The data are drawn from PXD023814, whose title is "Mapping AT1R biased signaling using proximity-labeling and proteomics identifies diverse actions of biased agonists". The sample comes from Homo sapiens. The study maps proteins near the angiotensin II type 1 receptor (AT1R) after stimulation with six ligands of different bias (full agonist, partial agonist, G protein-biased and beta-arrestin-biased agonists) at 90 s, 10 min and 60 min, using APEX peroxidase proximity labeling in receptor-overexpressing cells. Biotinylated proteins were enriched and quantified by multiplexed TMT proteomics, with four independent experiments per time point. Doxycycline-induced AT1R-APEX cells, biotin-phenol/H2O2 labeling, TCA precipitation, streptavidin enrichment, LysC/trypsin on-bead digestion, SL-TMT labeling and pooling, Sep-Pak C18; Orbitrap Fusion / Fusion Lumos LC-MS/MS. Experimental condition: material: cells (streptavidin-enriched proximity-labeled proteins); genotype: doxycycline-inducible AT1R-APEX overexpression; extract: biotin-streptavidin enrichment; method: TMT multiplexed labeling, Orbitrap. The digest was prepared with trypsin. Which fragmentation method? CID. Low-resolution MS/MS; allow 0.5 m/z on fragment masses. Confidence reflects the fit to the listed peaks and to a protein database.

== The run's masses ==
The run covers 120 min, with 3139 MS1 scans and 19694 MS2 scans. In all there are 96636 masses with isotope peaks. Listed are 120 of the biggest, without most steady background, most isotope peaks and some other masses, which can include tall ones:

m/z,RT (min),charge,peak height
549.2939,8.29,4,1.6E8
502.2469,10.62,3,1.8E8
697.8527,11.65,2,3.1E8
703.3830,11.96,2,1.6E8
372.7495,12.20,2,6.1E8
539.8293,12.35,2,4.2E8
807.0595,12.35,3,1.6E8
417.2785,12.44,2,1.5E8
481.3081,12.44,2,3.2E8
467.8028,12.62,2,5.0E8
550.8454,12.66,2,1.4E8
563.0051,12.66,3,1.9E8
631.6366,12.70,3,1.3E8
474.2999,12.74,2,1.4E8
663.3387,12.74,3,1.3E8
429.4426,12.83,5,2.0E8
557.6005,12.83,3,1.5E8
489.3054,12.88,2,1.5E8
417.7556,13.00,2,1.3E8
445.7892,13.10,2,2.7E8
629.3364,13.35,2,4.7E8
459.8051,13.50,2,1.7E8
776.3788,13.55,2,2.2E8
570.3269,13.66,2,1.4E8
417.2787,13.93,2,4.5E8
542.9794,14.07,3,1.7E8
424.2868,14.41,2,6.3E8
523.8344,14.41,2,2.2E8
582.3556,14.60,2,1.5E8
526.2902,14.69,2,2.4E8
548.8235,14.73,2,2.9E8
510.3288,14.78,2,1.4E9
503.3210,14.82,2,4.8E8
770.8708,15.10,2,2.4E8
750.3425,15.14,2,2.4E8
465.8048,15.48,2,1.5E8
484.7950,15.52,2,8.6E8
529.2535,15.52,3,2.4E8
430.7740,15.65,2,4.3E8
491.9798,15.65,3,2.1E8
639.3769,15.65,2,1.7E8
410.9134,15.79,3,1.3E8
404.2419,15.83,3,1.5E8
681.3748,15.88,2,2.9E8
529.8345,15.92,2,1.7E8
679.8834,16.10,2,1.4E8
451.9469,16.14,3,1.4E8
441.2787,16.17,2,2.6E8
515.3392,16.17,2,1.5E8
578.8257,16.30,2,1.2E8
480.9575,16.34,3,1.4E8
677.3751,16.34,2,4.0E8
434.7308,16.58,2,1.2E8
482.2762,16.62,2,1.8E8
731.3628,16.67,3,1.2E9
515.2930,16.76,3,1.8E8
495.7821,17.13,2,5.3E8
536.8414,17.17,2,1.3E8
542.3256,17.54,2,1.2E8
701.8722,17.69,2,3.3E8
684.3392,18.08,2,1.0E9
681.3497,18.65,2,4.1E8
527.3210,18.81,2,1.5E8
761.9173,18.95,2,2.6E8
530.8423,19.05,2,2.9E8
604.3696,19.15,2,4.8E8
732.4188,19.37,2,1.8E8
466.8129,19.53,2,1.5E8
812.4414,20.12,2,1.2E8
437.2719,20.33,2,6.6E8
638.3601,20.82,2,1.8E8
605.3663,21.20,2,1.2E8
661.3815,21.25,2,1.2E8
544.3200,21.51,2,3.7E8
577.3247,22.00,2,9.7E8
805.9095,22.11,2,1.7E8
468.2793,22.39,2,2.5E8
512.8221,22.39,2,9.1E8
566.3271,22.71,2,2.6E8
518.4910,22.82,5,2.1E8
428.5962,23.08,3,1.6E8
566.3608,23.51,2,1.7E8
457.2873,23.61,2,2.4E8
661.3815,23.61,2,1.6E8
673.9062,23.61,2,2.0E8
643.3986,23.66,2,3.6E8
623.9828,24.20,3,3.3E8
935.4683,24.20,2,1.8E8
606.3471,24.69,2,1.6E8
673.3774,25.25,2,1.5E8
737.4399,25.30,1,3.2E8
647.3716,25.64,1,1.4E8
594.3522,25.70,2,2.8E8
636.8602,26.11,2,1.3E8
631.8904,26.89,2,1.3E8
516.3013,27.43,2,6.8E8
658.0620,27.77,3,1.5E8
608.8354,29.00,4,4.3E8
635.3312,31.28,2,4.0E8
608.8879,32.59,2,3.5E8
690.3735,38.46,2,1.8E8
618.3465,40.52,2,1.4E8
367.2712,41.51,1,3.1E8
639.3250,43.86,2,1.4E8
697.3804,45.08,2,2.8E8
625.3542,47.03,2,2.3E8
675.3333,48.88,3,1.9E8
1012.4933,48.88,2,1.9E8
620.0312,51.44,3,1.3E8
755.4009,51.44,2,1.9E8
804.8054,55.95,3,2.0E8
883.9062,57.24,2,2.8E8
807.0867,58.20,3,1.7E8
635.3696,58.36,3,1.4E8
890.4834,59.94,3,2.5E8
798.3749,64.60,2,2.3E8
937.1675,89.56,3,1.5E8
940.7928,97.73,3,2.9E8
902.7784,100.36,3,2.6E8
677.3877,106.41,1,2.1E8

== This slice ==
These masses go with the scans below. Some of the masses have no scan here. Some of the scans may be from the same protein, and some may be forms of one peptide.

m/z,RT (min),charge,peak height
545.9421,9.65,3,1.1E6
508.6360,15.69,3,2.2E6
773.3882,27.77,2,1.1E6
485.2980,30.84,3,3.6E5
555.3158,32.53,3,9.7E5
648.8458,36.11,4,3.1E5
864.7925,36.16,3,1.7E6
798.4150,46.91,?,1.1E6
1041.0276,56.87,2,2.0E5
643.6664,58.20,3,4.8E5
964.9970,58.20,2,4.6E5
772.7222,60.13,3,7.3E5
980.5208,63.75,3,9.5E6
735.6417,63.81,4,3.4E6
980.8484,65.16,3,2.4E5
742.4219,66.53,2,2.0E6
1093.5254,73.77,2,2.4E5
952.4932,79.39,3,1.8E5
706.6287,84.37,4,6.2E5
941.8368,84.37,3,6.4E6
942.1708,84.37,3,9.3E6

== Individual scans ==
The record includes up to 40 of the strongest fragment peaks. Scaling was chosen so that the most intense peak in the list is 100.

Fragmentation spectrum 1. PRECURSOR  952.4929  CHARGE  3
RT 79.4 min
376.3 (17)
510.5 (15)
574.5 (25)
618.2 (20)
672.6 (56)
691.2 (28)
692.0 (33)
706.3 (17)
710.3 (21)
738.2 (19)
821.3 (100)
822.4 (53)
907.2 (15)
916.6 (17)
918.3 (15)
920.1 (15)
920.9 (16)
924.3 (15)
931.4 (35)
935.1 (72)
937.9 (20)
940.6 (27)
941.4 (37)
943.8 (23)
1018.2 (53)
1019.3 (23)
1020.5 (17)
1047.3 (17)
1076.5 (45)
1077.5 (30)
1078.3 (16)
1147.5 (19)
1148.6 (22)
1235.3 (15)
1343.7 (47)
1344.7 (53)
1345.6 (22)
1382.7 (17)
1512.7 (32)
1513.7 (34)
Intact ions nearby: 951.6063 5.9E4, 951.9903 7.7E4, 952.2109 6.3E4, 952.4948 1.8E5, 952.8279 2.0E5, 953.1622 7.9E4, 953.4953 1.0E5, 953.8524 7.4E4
ID: (+229.16)-IYAEDPSNN(+0.98)FMPVAGPLVHLSTPR
Est. probability: 45%
Not ruled out: (+229.16)-IYAEDPSN(+0.98)NFMPVAGPLVHLSTPR, probability 40%
Protein: Methylcrotonoyl-CoA carboxylase subunit alpha, mitochondrial (MCCC1, Q96RQ3)
Ion assignments for the leading candidate: y9^2 = 510.5, y11^2 = 574.5, y13^2 = 672.6, b10^2 = 691.2, b4 = 706.3, y6 = 710.3, y14^2 = 738.2, b5 = 821.3, b5 isotope = 822.4, b6 = 918.3, y19^2 = 1018.2, y10 = 1076.5, y10 isotope = 1077.5, y11 = 1147.5, y13 = 1343.7, b11 = 1512.7, b11 isotope = 1513.7

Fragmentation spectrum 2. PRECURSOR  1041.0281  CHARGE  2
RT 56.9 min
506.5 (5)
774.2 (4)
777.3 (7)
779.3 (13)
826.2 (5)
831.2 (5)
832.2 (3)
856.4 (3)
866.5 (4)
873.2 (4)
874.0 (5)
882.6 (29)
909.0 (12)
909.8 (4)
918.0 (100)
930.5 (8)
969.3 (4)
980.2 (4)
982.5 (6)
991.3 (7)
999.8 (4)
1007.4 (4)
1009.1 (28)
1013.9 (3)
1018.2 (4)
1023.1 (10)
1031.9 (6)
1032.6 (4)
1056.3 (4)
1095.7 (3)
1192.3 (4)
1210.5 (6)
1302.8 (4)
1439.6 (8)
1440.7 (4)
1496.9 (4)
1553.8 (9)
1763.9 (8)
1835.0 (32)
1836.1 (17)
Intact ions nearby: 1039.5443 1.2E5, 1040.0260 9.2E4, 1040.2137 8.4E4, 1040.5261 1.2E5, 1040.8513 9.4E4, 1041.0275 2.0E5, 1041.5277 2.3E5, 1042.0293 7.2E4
ID: (+229.16)-YLSSVSSQETQGGPLAPM
Est. probability: 99%
Protein: Methylcrotonoyl-CoA carboxylase subunit alpha, mitochondrial (MCCC1, Q96RQ3)
Ion assignments: b2 = 506.5, b5 = 779.3, b6 = 866.5, y10-H2O = 982.5, b9 = 1210.5, y13 = 1302.8, b11 = 1439.6, b11 isotope = 1440.7, b12 = 1496.9, b13 = 1553.8, b15 = 1763.9, b16 = 1835.0, b16 isotope = 1836.1

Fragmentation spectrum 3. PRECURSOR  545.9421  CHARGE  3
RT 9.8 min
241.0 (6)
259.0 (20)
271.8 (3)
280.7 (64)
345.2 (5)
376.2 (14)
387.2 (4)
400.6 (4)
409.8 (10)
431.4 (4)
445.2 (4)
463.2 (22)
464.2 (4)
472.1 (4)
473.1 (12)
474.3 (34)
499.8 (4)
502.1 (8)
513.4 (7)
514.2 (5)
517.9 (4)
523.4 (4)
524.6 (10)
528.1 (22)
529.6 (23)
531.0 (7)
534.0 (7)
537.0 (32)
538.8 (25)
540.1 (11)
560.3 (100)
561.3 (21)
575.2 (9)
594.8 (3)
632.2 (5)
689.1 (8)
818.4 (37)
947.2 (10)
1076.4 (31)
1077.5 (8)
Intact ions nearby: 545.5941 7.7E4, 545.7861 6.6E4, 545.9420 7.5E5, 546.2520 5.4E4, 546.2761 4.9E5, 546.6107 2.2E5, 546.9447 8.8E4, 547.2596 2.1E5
ID: (+229.16)-DTEGGEEEPSK(+229.16)
Est. probability: 99%
Protein: Transmembrane protein 94 (TMEM94, Q12767)
Ion assignments: y3^2 = 280.7, y1 = 376.2, y5^2 or b6^2 = 409.8, y2-H2O = 445.2, y2 = 463.2, y2 isotope = 464.2, y6^2 or b7^2 = 474.3, b8-H2O^2 = 529.6, b8^2 = 538.8, parent-H2O^3 = 540.1, y3 = 560.3, y3 isotope = 561.3, b3 = 575.2, b4 = 632.2, y5 = 818.4, b7 or y6 = 947.2, b8 = 1076.4, b8 isotope = 1077.5

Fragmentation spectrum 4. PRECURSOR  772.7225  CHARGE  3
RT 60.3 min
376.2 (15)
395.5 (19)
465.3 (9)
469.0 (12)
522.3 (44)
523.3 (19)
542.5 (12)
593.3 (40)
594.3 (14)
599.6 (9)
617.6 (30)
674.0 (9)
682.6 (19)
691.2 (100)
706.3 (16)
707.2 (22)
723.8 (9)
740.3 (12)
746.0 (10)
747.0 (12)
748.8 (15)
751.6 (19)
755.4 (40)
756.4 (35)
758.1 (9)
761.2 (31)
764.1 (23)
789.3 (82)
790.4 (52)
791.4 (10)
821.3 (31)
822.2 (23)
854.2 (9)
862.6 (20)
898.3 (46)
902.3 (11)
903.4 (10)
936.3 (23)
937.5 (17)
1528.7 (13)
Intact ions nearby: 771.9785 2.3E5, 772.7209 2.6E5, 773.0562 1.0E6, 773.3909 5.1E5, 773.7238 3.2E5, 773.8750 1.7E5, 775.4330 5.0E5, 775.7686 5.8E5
ID: (+229.16)-IYAEDPSNNFM(+15.99)PVAGPLVH
Est. probability: 99%
Protein: Methylcrotonoyl-CoA carboxylase subunit alpha, mitochondrial (MCCC1, Q96RQ3)
Ion assignments: y4 = 465.3, y9^2 = 469.0, y5 = 522.3, y5 isotope = 523.3, y10^2 = 542.5, y6 = 593.3, y6 isotope = 594.3, y11^2 = 599.6, b9^2 = 617.6, b10^2 = 691.2, b4 = 706.3, y14^2 = 748.8, b11-H2O^2 = 755.4, b11^2 = 764.1, y8 = 789.3, y8 isotope = 790.4, b5 = 821.3, b13^2 = 862.6, b14^2 = 898.3, y9 = 936.3, y9 isotope = 937.5

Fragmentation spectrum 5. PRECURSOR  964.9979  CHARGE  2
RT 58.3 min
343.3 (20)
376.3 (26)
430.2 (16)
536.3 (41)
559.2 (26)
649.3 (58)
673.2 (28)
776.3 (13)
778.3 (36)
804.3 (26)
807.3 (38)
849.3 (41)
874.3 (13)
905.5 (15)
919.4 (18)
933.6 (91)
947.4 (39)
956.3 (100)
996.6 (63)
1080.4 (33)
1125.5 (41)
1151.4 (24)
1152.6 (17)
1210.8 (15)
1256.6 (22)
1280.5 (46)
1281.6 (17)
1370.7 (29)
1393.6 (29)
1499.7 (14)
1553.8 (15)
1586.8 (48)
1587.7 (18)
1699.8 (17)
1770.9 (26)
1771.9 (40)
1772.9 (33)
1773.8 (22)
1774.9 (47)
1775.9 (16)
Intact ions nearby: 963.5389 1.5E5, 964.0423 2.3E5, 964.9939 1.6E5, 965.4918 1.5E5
ID: (+229.16)-LSENMEFAELC(+57.02)K(+229.16)
Est. probability: 99%
Protein: Methylcrotonoyl-CoA carboxylase subunit alpha, mitochondrial (MCCC1, Q96RQ3)
Ion assignments: b1 = 343.3, y1 = 376.3, b2 = 430.2, y2 = 536.3, b3 = 559.2, y3 = 649.3, b4 = 673.2, a5 = 776.3, y4 = 778.3, b5 = 804.3, y5 = 849.3, a6 = 905.5, b6 = 933.6, parent-H2O^2 = 956.3, y6 = 996.6, b7 = 1080.4, y7 = 1125.5, b8 = 1151.4, b8 isotope = 1152.6, y8 = 1256.6, b9 = 1280.5, b9 isotope = 1281.6, y9 = 1370.7, b10 = 1393.6, y10 = 1499.7, b11 = 1553.8, y11 = 1586.8, y11 isotope = 1587.7

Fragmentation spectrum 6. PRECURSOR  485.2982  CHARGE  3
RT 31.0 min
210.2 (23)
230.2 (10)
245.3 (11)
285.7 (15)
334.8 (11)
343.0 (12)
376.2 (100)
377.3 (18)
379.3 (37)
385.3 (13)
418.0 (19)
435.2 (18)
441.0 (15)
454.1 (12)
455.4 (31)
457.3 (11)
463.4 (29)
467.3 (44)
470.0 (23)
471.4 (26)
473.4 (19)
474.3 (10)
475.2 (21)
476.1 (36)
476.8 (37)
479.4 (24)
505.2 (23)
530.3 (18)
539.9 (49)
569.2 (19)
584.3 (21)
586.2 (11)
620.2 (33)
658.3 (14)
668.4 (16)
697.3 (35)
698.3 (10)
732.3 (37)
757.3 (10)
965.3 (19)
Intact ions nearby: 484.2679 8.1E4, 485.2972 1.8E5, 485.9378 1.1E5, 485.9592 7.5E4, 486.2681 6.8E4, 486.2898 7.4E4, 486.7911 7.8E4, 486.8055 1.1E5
ID: (+229.16)-IQLIHDEK(+229.16)
Est. probability: 95%
Protein: Protein AHNAK2 (AHNAK2, Q8IVF2)
Ion assignments: b1 = 343.0, y1 = 376.2, y1 isotope = 377.3, y4^2 = 379.3, b5^2 = 418.0, b2-NH3 = 454.1, b6^2 = 475.2, parent-H2O^3 = 479.4, y2 = 505.2, b7^2 = 539.9, b3 = 584.3, y3 = 620.2, b4 = 697.3, b4 isotope = 698.3, y4 = 757.3

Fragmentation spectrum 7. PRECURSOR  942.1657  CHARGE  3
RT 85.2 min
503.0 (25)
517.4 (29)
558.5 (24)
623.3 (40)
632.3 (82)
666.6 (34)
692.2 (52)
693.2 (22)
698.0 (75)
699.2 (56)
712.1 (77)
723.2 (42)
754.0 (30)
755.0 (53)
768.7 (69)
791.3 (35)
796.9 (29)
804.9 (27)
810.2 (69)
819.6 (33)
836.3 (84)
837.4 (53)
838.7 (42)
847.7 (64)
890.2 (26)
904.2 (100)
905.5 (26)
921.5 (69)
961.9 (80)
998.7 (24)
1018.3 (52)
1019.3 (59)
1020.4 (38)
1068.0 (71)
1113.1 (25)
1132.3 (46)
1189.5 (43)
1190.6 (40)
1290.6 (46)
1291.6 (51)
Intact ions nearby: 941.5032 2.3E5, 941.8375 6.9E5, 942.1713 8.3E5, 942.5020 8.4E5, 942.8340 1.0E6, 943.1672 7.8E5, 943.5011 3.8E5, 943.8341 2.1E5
ID: no reliable match

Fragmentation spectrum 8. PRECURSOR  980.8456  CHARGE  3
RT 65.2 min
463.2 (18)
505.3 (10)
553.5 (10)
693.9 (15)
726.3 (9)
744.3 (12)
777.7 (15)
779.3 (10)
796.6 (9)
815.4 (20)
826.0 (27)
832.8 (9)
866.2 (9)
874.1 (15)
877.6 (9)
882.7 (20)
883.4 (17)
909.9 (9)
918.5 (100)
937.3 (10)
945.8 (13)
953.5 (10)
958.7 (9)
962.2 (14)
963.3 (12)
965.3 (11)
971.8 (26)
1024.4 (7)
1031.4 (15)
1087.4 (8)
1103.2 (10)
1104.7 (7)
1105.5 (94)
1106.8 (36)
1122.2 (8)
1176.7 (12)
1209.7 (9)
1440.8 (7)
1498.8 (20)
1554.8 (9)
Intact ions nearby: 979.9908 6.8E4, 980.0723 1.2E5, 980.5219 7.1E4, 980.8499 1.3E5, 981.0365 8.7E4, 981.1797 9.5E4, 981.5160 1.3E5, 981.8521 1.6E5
ID: (+229.16)-YLSSVSSQETQ(+0.98)GGPLAPMTGTIEK(+229.16)
Est. probability: 55%
Not ruled out: (+229.16)-YLSSVSSQ(+0.98)ETQGGPLAPMTGTIEK(+229.16), probability 30%
Protein: Methylcrotonoyl-CoA carboxylase subunit alpha, mitochondrial (MCCC1, Q96RQ3)
Ion assignments for the leading candidate: y2 = 505.3, y8^2 = 553.5, y11^2 = 693.9, b13^2 = 777.7, b5 = 779.3, y14^2 = 815.4, y15^2 = 866.2, b15-H2O^2 = 874.1, y6 = 877.6, b15^2 = 882.7, b16^2 = 918.5, b7 = 953.5, y8-H2O = 1087.4, y8 = 1105.5, y20-H2O^2 = 1122.2, y9 = 1176.7, b11 = 1440.8, b13 = 1554.8

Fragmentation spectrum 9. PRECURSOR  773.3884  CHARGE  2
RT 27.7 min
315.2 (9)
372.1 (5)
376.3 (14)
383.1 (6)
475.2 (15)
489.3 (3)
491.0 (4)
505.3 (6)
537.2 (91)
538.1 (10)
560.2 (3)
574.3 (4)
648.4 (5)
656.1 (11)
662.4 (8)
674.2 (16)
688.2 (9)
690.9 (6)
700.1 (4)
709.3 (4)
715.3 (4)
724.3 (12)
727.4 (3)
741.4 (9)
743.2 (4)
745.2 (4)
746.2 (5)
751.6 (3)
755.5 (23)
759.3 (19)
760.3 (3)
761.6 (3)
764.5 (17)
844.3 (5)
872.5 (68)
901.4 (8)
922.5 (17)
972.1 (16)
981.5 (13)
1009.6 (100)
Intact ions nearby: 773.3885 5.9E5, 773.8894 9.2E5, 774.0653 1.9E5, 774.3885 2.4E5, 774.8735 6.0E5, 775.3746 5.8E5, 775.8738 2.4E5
ID: (+229.16)-TSAAQAIHPGC(+57.02)GF
Est. probability: 99%
Protein: Methylcrotonoyl-CoA carboxylase subunit alpha, mitochondrial (MCCC1, Q96RQ3)
Ion assignments: y3 = 383.1, b3 = 489.3, y5 = 537.2, y5 isotope = 538.1, b4 = 560.2, b11^2 = 662.4, y6 = 674.2, b5 = 688.2, b6-H2O = 741.4, b6 = 759.3, b6 isotope = 760.3, parent-H2O^2 = 764.5, b7 = 872.5, a8 = 981.5, b8 = 1009.6

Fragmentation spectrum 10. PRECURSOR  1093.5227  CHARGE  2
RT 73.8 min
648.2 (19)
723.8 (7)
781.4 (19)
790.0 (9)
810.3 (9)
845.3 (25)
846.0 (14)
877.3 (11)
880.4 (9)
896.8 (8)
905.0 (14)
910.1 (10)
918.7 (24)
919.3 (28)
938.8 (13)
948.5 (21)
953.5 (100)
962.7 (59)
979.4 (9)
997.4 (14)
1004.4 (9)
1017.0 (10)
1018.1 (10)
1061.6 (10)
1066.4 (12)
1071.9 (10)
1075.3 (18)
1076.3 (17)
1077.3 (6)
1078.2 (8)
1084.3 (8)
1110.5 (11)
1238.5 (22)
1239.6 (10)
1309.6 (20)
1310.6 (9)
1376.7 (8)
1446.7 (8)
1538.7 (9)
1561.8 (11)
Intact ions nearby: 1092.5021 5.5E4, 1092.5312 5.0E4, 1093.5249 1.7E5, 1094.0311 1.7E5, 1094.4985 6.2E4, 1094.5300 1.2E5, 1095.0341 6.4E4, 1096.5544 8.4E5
ID: (+229.16)-AMTDTFTLQAHDQFSPF
Est. probability: 99%
Protein: Methylcrotonoyl-CoA carboxylase subunit alpha, mitochondrial (MCCC1, Q96RQ3)
Ion assignments: b4 = 648.2, b11^2 = 723.8, b12^2 = 781.4, b13^2 = 845.3, y7 = 877.3, b15-H2O^2 = 953.5, b15^2 = 962.7, b7-H2O = 979.4, b7 = 997.4, parent-H2O^2 = 1084.3, b8 = 1110.5, b9 = 1238.5, b9 isotope = 1239.6, b10 = 1309.6, b10 isotope = 1310.6, b11 = 1446.7, y13 = 1538.7

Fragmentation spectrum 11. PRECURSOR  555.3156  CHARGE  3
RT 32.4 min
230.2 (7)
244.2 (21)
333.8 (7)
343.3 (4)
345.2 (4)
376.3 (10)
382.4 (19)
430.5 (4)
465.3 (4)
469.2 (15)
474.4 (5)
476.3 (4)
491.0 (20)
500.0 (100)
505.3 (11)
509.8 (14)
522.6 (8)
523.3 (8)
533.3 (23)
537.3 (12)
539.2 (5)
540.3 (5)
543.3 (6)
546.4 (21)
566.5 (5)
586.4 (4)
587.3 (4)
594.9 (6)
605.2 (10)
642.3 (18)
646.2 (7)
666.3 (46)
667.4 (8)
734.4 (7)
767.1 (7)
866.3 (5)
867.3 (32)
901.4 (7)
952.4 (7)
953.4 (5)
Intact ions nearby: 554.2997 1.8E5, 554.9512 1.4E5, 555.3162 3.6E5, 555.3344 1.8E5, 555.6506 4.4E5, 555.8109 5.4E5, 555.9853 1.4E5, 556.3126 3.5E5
ID: (+229.16)-HLGEPPSALGLSTR
Est. probability: 99%
Protein: Transmembrane protein 94 (TMEM94, Q12767)
Ion assignments: b4^2 = 333.8, y3-H2O = 345.2, b5^2 = 382.4, b7^2 = 474.4, y4 = 476.3, y10-H2O^2 = 491.0, y10^2 = 500.0, b8^2 = 509.8, y5 = 533.3, b3 = 537.3, b9^2 = 566.5, b10^2 = 594.9, b11-H2O^2 = 642.3, y6 = 646.2, b4 = 666.3, b4 isotope = 667.4, y9 = 901.4

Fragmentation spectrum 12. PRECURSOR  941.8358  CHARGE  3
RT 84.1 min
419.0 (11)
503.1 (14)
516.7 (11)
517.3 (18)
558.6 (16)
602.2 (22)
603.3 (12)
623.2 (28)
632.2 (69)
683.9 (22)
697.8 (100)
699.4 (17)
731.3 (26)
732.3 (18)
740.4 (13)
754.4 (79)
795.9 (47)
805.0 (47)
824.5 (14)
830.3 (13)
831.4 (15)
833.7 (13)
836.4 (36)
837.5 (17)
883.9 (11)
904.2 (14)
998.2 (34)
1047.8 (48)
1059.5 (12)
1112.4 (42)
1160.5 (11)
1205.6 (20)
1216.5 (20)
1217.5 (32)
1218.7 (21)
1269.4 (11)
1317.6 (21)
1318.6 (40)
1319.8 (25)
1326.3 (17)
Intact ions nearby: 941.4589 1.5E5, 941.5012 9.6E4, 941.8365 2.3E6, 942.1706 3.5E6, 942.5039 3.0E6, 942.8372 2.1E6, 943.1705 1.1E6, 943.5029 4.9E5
ID: (+229.16)-LQVEHPVTEMITGTDLVEWQLR
Est. probability: 99%
Protein: Methylcrotonoyl-CoA carboxylase subunit alpha, mitochondrial (MCCC1, Q96RQ3)
Ion assignments: b5^2 = 419.0, b7^2 = 516.7, y4 = 602.2, b9^2 = 632.2, b10^2 = 697.8, b4 = 699.4, y5 = 731.3, y6 = 830.3, b5 = 836.4, b5 isotope = 837.5, b14^2 = 883.9, y10 = 1216.5, y11 = 1317.6

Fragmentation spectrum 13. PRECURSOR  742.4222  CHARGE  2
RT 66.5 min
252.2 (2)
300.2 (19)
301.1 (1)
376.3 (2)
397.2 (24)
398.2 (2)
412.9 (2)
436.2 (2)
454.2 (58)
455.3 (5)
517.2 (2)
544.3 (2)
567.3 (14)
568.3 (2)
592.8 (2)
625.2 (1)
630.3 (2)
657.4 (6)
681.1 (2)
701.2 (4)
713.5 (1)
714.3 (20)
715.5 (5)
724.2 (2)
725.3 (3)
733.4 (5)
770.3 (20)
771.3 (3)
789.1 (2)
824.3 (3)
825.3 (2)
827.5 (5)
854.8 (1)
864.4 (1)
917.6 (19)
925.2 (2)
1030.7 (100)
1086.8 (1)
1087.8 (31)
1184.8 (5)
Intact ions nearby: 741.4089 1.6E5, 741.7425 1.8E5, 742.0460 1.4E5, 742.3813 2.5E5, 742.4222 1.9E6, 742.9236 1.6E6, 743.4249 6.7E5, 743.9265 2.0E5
ID: (+229.16)-QEGIIFIGPPPS
Est. probability: 99%
Protein: Methylcrotonoyl-CoA carboxylase subunit alpha, mitochondrial (MCCC1, Q96RQ3)
Ion assignments: y3 = 300.2, y4 = 397.2, y4 isotope = 398.2, y5-H2O = 436.2, y5 = 454.2, y5 isotope = 455.3, y6 = 567.3, y6 isotope = 568.3, b4 = 657.4, y7 = 714.3, y7 isotope = 715.5, parent-H2O^2 = 733.4, b5 = 770.3, b5 isotope = 771.3, y8 = 827.5, b6 = 917.6, b7 = 1030.7, b8 = 1087.8, b9 = 1184.8

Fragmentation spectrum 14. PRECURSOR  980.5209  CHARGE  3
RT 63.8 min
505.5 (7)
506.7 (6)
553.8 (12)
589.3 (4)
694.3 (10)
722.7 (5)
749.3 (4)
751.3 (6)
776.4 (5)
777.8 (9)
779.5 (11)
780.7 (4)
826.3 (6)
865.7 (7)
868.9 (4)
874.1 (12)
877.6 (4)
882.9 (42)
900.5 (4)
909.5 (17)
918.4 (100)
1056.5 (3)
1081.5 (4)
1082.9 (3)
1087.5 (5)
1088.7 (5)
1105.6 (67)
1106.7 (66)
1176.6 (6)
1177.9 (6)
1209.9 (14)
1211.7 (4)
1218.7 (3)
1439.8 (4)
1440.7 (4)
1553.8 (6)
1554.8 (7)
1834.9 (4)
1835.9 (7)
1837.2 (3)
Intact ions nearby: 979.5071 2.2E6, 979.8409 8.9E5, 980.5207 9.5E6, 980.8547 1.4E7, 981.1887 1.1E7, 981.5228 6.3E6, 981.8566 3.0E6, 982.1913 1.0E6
Relative to scan 2, the neutral mass is about 858.50 Da heavier. Recurring here: scan 2's b5, b11, b13 and b16.
ID: (+229.16)-YLSSVSSQETQGGPLAPMTGTIEK(+229.16)
Est. probability: 99%
Protein: Methylcrotonoyl-CoA carboxylase subunit alpha, mitochondrial (MCCC1, Q96RQ3)
Ion assignments: y2 = 505.5, y8^2 = 553.8, y11^2 = 694.3, y12^2 = 722.7, y5 = 776.4, b13^2 = 777.8, b5 = 779.5, y15^2 = 865.7, y6 = 877.6, b15^2 = 882.9, b16^2 = 918.4, b8 = 1081.5, b19^2 = 1082.9, y8-H2O = 1087.5, y8 = 1105.6, y9 = 1176.6, b22-NH3^2 = 1209.9, b11 = 1439.8, b11 isotope = 1440.7, b13 = 1553.8, b13 isotope = 1554.8, b16 = 1834.9

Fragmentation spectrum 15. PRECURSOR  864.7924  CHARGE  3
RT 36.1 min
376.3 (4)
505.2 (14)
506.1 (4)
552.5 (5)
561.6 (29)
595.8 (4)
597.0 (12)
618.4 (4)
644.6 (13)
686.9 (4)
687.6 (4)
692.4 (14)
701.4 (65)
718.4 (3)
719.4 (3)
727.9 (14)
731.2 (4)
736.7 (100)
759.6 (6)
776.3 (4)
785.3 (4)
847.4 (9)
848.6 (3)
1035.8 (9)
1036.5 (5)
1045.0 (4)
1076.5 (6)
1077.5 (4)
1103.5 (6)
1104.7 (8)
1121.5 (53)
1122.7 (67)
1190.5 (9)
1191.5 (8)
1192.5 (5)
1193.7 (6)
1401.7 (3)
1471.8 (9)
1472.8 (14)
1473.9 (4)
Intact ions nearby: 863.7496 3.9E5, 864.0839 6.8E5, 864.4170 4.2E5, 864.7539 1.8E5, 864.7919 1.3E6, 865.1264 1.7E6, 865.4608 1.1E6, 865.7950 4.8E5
ID: (+229.16)-SVSSQETQGGPLAPM(+15.99)TGTIEK(+229.16)
Est. probability: 99%
Protein: Methylcrotonoyl-CoA carboxylase subunit alpha, mitochondrial (MCCC1, Q96RQ3)
Ion assignments: y1 = 376.3, y2 = 505.2, y2 isotope = 506.1, y8^2 = 561.6, b10^2 = 595.8, y9^2 = 597.0, y3 = 618.4, b11^2 or y10-H2O^2 = 644.6, b5 = 718.4, b13^2 = 736.7, b14^2 = 785.3, b6 = 847.4, b19-H2O^2 = 1035.8, b8 = 1076.5, b8 isotope = 1077.5, y8-H2O = 1103.5, y8 = 1121.5, b10 = 1190.5, b10 isotope = 1191.5, b13 = 1471.8

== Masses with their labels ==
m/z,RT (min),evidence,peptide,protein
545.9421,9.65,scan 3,(+229.16)-DTEGGEEEPSK(+229.16),TMEM94
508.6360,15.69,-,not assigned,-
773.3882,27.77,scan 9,(+229.16)-TSAAQAIHPGC(+57.02)GF,MCCC1
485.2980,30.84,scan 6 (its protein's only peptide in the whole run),(+229.16)-IQLIHDEK(+229.16),AHNAK2 (rests on one peptide)
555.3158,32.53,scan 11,(+229.16)-HLGEPPSALGLSTR,TMEM94
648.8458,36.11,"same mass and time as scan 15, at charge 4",(+229.16)-SVSSQETQGGPLAPM(+15.99)TGTIEK(+229.16),MCCC1
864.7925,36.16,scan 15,(+229.16)-SVSSQETQGGPLAPM(+15.99)TGTIEK(+229.16),MCCC1
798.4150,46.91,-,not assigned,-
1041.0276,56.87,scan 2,(+229.16)-YLSSVSSQETQGGPLAPM,MCCC1
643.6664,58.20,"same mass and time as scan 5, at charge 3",(+229.16)-LSENMEFAELC(+57.02)K(+229.16),MCCC1
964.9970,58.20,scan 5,(+229.16)-LSENMEFAELC(+57.02)K(+229.16),MCCC1
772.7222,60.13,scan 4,(+229.16)-IYAEDPSNNFM(+15.99)PVAGPLVH,MCCC1
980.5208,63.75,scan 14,(+229.16)-YLSSVSSQETQGGPLAPMTGTIEK(+229.16),MCCC1
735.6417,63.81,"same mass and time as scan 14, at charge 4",(+229.16)-YLSSVSSQETQGGPLAPMTGTIEK(+229.16),MCCC1
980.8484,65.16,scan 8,(+229.16)-YLSSVSSQETQ(+0.98)GGPLAPMTGTIEK(+229.16) (site uncertain),MCCC1
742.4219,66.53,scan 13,(+229.16)-QEGIIFIGPPPS,MCCC1
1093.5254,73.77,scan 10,(+229.16)-AMTDTFTLQAHDQFSPF,MCCC1
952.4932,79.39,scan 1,(+229.16)-IYAEDPSNN(+0.98)FMPVAGPLVHLSTPR (site uncertain),MCCC1
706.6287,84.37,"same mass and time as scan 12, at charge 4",(+229.16)-LQVEHPVTEMITGTDLVEWQLR,MCCC1
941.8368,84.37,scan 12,(+229.16)-LQVEHPVTEMITGTDLVEWQLR,MCCC1
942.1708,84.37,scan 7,not assigned,-

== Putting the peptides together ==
- Scans 1, 2, 4, 5, 8, 9, 10, 12, 13, 14 and 15: 10 peptides of Methylcrotonoyl-CoA carboxylase subunit alpha, mitochondrial (MCCC1, Q96RQ3). These scans cover residues 119-155, 340-361, 386-409, 521-537 and 636-659 of its 725 residues.
- Scans 3 and 11: 2 peptides of Transmembrane protein 94 (TMEM94, Q12767). These scans cover residues 7-20 and 522-532 of its 1356 residues.